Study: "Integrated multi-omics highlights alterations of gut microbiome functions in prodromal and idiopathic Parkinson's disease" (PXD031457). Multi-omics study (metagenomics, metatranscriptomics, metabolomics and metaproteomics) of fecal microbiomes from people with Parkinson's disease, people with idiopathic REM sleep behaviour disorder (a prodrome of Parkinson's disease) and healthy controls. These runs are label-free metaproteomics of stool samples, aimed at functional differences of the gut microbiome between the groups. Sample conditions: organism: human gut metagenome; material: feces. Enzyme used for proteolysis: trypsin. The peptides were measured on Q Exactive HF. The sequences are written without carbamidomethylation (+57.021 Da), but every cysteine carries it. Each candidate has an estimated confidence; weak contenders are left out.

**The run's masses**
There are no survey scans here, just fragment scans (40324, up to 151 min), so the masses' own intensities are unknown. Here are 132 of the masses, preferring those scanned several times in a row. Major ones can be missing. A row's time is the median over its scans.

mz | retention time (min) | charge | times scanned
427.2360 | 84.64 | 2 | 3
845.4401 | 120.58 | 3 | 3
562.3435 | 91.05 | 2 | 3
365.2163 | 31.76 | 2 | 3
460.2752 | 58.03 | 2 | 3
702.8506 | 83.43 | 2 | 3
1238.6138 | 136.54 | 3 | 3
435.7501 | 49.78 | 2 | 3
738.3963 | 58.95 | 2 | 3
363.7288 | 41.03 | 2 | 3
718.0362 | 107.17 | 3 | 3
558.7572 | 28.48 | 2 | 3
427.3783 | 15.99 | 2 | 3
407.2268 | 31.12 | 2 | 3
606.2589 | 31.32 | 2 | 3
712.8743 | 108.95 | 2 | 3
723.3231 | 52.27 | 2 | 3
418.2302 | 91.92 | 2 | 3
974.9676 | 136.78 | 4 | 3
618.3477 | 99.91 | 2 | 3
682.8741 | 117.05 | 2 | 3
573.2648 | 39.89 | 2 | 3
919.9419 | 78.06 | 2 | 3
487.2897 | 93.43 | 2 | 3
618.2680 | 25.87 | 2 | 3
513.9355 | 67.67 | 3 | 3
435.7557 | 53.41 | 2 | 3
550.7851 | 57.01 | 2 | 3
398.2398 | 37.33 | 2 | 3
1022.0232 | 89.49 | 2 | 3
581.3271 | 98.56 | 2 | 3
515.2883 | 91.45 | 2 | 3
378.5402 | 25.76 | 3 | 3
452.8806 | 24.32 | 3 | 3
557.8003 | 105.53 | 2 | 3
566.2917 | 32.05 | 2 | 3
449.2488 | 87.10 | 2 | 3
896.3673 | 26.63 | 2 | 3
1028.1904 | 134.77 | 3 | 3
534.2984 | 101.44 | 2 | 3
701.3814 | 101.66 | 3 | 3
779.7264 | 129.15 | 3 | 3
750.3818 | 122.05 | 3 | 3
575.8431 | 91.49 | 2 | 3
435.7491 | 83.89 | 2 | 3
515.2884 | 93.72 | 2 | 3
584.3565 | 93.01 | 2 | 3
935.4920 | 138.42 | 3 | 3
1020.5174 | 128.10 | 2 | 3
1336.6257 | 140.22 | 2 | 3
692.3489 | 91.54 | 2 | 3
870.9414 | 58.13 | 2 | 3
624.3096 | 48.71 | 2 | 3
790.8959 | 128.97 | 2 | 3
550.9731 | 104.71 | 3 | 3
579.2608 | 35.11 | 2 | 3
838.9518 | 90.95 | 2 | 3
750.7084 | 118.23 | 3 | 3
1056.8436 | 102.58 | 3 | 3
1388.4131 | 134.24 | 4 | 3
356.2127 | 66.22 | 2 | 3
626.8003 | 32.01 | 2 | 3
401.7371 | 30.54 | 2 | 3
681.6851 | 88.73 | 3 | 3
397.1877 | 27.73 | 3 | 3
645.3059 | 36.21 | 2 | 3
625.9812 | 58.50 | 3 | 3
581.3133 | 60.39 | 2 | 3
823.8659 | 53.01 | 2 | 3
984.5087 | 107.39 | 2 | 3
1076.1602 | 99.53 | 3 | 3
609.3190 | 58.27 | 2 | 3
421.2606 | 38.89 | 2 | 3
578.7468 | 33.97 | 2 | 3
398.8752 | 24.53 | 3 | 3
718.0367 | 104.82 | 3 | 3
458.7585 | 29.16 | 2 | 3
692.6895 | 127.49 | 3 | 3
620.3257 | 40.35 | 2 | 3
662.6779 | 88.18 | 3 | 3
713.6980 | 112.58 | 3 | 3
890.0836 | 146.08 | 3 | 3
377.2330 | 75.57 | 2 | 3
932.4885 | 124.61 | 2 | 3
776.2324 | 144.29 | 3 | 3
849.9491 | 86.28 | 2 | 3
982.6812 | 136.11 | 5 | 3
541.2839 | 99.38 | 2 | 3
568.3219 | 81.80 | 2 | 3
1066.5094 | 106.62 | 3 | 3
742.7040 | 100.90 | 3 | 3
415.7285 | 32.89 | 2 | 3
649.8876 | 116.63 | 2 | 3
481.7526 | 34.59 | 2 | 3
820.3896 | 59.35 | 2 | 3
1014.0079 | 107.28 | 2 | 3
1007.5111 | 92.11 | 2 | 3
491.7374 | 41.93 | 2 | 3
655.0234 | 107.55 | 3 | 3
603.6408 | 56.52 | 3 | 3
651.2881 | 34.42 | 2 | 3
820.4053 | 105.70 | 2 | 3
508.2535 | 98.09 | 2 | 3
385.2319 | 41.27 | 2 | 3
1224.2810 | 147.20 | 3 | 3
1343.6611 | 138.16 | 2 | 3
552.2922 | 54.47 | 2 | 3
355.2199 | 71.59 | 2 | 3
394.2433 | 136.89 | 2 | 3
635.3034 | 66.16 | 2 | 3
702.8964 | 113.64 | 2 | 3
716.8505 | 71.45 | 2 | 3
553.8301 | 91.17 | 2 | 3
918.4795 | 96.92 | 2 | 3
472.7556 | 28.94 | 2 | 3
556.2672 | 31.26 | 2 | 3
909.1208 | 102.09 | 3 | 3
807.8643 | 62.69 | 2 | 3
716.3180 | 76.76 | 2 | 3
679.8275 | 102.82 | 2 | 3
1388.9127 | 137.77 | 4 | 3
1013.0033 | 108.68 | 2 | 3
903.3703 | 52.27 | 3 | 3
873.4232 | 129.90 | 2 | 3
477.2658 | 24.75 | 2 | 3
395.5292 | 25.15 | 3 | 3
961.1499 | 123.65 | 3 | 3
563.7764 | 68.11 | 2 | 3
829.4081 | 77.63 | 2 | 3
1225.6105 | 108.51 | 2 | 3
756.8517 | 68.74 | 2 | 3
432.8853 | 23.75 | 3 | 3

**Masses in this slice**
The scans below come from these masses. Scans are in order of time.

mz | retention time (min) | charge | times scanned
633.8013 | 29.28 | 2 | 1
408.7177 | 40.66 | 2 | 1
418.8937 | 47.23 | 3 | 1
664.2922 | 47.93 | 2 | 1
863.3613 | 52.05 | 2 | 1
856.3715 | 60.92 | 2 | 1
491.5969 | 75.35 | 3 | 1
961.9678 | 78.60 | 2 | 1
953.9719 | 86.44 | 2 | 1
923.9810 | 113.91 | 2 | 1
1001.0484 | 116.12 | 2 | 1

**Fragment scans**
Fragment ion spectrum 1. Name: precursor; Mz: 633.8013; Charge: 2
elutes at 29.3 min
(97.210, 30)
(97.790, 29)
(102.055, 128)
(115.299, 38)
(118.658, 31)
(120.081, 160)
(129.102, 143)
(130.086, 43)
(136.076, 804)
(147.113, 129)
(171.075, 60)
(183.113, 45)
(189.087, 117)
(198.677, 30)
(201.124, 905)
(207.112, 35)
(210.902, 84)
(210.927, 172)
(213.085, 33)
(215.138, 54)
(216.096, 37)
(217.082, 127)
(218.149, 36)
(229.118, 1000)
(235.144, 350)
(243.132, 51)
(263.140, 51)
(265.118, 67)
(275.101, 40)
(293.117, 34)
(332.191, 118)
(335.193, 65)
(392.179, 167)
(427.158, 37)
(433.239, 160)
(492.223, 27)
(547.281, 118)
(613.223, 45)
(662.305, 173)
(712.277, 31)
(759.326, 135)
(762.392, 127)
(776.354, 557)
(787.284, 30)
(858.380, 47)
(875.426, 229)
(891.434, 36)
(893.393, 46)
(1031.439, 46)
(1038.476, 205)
Call: VEYVNDNTNAK
Chance of being right: 0.99
Alternative assignments: n/a
Peak assignments: 102.055: imm. E, 129.102: y1-18, 130.086: y1-17, 136.076: imm. Y, 147.113: y1, 201.124: a2, 216.096: internal NT, 218.149: y2, 229.118: b2, 235.144: internal YV-28, 263.140: internal YV, 265.118: internal EY-28, 275.101: internal EY-18, 293.117: internal EY, 332.191: y3, 392.179: b3, 433.239: y4, 547.281: y5, 662.305: y6, 759.326: y7-17, 776.354: y7, 858.380: y8-17, 875.426: y8, 1031.439: b9-18, 1038.476: y9

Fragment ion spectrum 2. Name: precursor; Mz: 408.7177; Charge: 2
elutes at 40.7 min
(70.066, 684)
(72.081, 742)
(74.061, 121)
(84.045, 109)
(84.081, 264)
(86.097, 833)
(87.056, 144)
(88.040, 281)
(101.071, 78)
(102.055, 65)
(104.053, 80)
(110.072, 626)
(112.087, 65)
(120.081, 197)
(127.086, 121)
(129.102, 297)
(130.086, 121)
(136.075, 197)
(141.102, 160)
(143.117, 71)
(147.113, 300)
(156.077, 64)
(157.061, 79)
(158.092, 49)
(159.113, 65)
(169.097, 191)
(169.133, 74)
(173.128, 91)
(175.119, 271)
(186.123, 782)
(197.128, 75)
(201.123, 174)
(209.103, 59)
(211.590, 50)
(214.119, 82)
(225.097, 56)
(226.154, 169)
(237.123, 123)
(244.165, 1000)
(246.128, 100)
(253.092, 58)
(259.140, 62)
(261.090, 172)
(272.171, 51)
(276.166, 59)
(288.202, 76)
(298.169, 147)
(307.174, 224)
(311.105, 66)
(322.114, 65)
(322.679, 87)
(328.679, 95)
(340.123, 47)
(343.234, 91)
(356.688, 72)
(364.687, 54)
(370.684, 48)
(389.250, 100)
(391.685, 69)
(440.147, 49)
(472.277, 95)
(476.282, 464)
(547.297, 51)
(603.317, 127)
Call: NVMEVPK
Chance of being right: 0.99
Alternative assignments: n/a
Peak assignments: 70.066: imm. P, 72.081: imm. V, 84.045: imm. E-18, 84.081: imm. K-17, 87.056: a1, 102.055: imm. E, 104.053: imm. M, 129.102: y1-18, 130.086: y1-17, 147.113: y1, 186.123: a2, 214.119: b2, 226.154: y2-18, 244.165: y2, 343.234: y3, 472.277: y4, 603.317: y5

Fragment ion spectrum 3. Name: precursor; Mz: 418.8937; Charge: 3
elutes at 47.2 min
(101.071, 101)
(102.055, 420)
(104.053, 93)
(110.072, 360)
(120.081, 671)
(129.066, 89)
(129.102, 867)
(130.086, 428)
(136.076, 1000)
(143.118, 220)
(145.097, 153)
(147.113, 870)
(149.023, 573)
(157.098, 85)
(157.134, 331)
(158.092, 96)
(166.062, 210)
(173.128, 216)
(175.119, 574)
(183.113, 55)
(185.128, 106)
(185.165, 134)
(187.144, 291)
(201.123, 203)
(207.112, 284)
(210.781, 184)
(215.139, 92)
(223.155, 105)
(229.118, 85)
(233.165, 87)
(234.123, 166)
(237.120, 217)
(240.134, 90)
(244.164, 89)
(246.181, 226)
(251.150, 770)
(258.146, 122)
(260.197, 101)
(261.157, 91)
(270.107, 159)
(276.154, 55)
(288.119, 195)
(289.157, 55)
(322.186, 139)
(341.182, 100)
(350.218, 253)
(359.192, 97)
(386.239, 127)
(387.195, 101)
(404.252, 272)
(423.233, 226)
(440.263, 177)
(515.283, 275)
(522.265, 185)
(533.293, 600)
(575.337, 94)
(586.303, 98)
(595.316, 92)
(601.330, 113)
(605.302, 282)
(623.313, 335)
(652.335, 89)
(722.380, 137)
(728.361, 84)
Call: IHVGDTVEGTVK
Chance of being right: 0.99
Alternative assignments: n/a
Peak assignments: 102.055: imm. E, 110.072: imm. H, 129.102: y1-18, 130.086: y1-17, 147.113: y1, 223.155: a2, 246.181: y2, 251.150: b2, 258.146: y5-18^2+, 270.107: internal EGT-18, 288.119: internal EGT, 350.218: b3, 386.239: y4-18, 404.252: y4, 515.283: y5-18, 522.265: b5, 533.293: y5, 595.316: a6, 605.302: b6-18, 623.313: b6, 722.380: b7

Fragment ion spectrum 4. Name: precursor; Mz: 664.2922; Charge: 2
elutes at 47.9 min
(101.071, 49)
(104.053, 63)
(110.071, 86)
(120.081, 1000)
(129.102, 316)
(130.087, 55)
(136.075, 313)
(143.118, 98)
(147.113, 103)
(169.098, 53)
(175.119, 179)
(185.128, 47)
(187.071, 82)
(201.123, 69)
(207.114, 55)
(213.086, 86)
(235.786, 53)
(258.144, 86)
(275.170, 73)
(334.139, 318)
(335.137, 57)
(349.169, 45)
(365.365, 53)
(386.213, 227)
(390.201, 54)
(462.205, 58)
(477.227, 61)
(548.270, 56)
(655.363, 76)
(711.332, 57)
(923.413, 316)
Call: ADFAPDYASDQK
Chance of being right: 0.99
Alternative assignments: n/a
Peak assignments: 101.071: imm. Q, 120.081: imm. F, 129.102: y1-18, 130.087: y1-17, 136.075: imm. Y, 147.113: y1, 169.098: internal AP, 187.071: b2, 213.086: internal PD, 258.144: y2-17, 275.170: y2, 334.139: b3, 335.137: b3 iso1, 390.201: y3, 462.205: y8^2+, 477.227: y4, 548.270: y5, 711.332: y6, 923.413: y8

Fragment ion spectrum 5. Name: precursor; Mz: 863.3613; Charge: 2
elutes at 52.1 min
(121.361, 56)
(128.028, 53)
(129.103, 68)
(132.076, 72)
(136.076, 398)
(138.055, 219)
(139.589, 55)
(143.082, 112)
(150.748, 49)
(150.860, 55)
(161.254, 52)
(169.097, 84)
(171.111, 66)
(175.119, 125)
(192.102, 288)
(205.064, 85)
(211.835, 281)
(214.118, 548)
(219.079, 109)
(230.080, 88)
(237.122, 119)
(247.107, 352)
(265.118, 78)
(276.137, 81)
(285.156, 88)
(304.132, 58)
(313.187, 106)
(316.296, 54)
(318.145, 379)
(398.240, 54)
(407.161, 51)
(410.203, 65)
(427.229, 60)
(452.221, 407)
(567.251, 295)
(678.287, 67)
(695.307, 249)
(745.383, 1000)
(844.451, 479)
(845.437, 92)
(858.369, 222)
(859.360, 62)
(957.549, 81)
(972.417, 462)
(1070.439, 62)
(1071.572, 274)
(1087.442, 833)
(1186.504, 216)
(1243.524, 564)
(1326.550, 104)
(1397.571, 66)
Call: YTAM(+15.99)GVDNYQDYNR
Chance of being right: 0.99
Alternative assignments: n/a
Peak assignments: 136.076: imm. Y, 175.119: y1, 205.064: internal M(+15.99)G, 219.079: internal AM(+15.99), 230.080: internal DN, 237.122: a2, 247.107: b2-18, 265.118: b2, 304.132: internal M(+15.99)GV, 318.145: b3-18, 407.161: internal YQD, 452.221: y3, 567.251: y4, 678.287: y5-17, 695.307: y5, 858.369: y6, 859.360: y6 iso1, 972.417: y7, 1087.442: y8, 1186.504: y9, 1243.524: y10, 1326.550: y11-64

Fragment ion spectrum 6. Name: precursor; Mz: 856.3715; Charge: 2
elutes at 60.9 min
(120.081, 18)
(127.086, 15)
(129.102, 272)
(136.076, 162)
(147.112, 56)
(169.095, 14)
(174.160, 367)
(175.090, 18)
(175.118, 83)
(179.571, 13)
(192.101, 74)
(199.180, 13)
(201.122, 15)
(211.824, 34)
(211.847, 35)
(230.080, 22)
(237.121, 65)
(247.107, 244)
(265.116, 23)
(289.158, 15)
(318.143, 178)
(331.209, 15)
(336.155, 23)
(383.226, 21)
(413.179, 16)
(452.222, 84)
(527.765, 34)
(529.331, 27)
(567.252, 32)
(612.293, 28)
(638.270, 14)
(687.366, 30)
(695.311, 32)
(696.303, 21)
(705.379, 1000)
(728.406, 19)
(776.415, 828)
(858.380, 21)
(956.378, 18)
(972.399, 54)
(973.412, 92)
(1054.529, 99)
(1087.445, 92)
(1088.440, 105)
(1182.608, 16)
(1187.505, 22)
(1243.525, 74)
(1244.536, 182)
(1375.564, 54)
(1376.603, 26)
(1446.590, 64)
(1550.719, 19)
Call: YTAMGVDN(+0.98)YQDYNR isolated at M+1
Chance of being right: 0.85
Alternative assignments: n/a
Peak assignments: 136.076: imm. Y, 175.118: y1, 237.121: a2, 247.107: b2-18, 265.116: b2, 289.158: y2, 318.143: b3-18, 336.155: b3, 452.222: y3, 567.252: y4, 695.311: y5, 696.303: y5 iso1, 858.380: y6, 956.378: y7-17, 973.412: y7, 1088.440: y8, 1187.505: y9, 1244.536: y10, 1375.564: y11, 1446.590: y12

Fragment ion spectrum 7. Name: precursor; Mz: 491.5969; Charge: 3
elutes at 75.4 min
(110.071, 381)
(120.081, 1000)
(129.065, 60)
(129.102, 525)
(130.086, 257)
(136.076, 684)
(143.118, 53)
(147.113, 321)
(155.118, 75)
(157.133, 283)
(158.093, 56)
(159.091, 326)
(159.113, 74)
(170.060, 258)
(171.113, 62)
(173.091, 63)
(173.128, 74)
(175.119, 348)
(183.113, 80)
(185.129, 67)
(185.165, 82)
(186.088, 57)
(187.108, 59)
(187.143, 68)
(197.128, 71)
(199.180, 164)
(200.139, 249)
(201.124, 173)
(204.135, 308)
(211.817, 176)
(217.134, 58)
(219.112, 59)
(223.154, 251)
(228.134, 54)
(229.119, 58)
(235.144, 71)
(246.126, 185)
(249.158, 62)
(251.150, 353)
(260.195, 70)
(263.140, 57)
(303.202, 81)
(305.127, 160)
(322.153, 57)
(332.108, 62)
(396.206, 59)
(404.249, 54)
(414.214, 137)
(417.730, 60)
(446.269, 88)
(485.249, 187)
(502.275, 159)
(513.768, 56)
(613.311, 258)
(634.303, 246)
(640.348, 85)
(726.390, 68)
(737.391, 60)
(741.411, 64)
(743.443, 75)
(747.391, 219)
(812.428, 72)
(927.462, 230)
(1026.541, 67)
Call: HIYAQIIDDTVGK
Chance of being right: 0.99
Alternative assignments: n/a
Peak assignments: 110.071: imm. H, 129.102: y1-18, 130.086: y1-17, 136.076: imm. Y, 147.113: y1, 187.108: y2-17, 204.135: y2, 223.154: a2, 251.150: b2, 303.202: y3, 332.108: internal DDT, 396.206: b3-18, 404.249: y4, 414.214: b3, 485.249: b4, 613.311: b5, 634.303: y6, 726.390: b6, 747.391: y7

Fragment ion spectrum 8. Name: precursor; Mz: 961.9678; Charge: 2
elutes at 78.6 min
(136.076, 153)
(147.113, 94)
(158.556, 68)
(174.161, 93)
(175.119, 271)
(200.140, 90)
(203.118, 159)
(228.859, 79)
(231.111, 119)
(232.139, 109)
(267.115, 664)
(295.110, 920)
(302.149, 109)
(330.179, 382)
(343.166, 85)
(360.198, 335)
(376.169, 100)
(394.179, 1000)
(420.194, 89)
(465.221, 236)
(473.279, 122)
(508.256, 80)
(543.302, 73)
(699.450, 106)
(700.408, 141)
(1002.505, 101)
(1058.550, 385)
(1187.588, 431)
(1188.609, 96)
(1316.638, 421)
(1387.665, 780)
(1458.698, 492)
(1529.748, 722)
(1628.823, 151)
Call: M(+15.99)FVAAAEETQENLIQGR
Chance of being right: 0.99
Alternative assignments: n/a
Peak assignments: 175.119: y1, 231.111: b2-64, 232.139: y2, 267.115: a2, 295.110: b2, 330.179: b3-64, 343.166: y3-17, 360.198: y3, 376.169: b3-18, 394.179: b3, 465.221: b4, 473.279: y4, 700.408: y6, 1058.550: y9, 1187.588: y10, 1188.609: y10 iso1, 1316.638: y11, 1387.665: y12, 1458.698: y13, 1529.748: y14, 1628.823: y15

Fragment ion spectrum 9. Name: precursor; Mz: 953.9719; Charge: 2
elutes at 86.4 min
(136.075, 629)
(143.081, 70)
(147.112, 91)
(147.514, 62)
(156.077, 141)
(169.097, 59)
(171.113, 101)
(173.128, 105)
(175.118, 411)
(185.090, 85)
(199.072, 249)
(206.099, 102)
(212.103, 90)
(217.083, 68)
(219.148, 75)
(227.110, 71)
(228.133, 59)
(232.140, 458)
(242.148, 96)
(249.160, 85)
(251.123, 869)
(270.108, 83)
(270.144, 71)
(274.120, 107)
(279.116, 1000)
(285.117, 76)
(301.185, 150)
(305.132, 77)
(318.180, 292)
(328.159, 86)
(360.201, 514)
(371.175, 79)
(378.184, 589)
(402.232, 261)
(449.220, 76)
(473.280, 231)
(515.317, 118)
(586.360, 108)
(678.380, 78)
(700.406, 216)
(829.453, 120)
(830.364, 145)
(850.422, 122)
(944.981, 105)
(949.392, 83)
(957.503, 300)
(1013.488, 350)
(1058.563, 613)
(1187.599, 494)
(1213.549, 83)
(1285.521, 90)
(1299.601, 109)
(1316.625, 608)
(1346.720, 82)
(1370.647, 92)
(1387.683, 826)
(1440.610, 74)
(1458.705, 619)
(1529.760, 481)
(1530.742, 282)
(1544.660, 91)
Compared with scan 8, this peptide measures about 15.99 Da lighter. Recurring here: scan 8's y4, y6, y9, y10, y11, y12, y13 and y14. Moved by the same mass: that scan's b2 to 279.116, b3 to 378.184, b4 to 449.220.
Call: MFVAAAEETQENLIQGR
Chance of being right: 0.99
Alternative assignments: n/a
Peak assignments: 143.081: internal AA, 171.113: internal VA, 175.118: y1, 228.133: internal NL, 232.140: y2, 242.148: internal IQ, 251.123: a2, 279.116: b2, 318.180: internal FVA, 360.201: y3, 378.184: b3, 449.220: b4, 473.280: y4, 586.360: y5, 700.406: y6, 829.453: y7, 944.981: p-18^2+, 957.503: y8, 1058.563: y9, 1187.599: y10, 1299.601: y11-17, 1316.625: y11, 1370.647: y12-17, 1387.683: y12, 1458.705: y13, 1529.760: y14, 1530.742: b14-17

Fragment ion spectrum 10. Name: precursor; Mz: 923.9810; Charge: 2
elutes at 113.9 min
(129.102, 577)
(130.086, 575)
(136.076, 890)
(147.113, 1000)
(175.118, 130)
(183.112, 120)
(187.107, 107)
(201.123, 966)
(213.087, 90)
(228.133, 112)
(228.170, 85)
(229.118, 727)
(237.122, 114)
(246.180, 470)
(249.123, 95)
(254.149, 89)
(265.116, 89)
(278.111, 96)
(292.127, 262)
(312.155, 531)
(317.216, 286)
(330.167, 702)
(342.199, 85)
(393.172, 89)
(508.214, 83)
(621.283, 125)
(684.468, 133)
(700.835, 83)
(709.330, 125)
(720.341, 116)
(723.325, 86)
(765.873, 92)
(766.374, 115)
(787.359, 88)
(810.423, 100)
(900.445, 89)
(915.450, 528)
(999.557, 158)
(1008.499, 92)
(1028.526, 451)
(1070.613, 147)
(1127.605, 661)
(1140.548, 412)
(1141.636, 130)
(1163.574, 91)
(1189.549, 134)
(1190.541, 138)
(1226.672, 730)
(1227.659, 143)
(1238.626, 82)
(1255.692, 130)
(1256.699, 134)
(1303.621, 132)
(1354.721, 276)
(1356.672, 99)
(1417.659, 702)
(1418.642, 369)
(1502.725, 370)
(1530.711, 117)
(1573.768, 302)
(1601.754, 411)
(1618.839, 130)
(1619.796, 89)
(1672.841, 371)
Call: DLTYQVVLGEYNLAVK and a sodium ion in place of a proton (+21.982 Da), position not fixed by the fragments
Chance of being right: 0.90
Alternative assignments: n/a
Peak assignments: 129.102: y1-18, 130.086: y1-17, 136.076: imm. Y, 147.113: y1, 201.123: a2, 228.133: internal QV, 228.170: y2-18, 229.118: b2, 237.122: internal TY-28, 246.180: y2, 265.116: internal TY, 278.111: internal YN, 292.127: internal YQ, 312.155: b3-18, 317.216: y3, 330.167: b3, 393.172: internal TYQ, 621.283: b5, 720.341: b6, 915.450: y8, 1028.526: y9, 1127.605: y10, 1140.548: b10, 1226.672: y11, 1227.659: y11 iso1, 1303.621: b11, 1354.721: y12, 1417.659: b12, 1418.642: b12 iso1, 1502.725: a13, 1530.711: b13, 1573.768: a14, 1601.754: b14, 1618.839: y14

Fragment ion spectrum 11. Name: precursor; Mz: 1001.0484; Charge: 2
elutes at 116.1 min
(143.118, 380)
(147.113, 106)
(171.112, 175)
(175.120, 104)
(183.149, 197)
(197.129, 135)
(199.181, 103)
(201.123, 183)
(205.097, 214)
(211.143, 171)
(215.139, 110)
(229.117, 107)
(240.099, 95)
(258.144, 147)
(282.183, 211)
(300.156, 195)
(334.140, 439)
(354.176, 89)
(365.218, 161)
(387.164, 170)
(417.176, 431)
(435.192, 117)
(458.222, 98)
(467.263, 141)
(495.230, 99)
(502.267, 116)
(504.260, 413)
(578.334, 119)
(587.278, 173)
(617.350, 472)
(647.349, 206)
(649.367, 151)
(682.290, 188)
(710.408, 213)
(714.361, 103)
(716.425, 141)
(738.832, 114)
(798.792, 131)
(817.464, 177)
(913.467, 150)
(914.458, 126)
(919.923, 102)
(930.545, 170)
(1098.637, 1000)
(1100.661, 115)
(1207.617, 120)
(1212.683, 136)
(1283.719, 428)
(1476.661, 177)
Call: AVFGETIANPALTVLDIEK
Chance of being right: 0.99
Alternative assignments: n/a
Peak assignments: 143.118: a2, 147.113: y1, 171.112: b2, 197.129: internal TI-18, 201.123: internal TV, 205.097: internal FG, 215.139: internal TI, 229.117: internal LD, 258.144: y2-18, 282.183: internal PAL, 334.140: internal FGE, 354.176: internal ANPA, 435.192: internal FGET, 587.278: b6-18, 617.350: y5, 716.425: y6, 817.464: y7, 930.545: y8, 1098.637: y10, 1212.683: y11, 1283.719: y12

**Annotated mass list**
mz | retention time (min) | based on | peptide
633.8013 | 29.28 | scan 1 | VEYVNDNTNAK
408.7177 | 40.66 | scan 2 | NVMEVPK
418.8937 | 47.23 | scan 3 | IHVGDTVEGTVK
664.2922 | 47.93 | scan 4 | ADFAPDYASDQK
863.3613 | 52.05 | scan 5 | YTAM(+15.99)GVDNYQDYNR
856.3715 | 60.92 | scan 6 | YTAMGVDN(+0.98)YQDYNR isolated at M+1
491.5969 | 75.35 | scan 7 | HIYAQIIDDTVGK
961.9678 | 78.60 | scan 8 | M(+15.99)FVAAAEETQENLIQGR
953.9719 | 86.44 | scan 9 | MFVAAAEETQENLIQGR
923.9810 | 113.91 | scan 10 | DLTYQVVLGEYNLAVK + a sodium ion in place of a proton (+21.982 Da) (site open)
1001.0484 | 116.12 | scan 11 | AVFGETIANPALTVLDIEK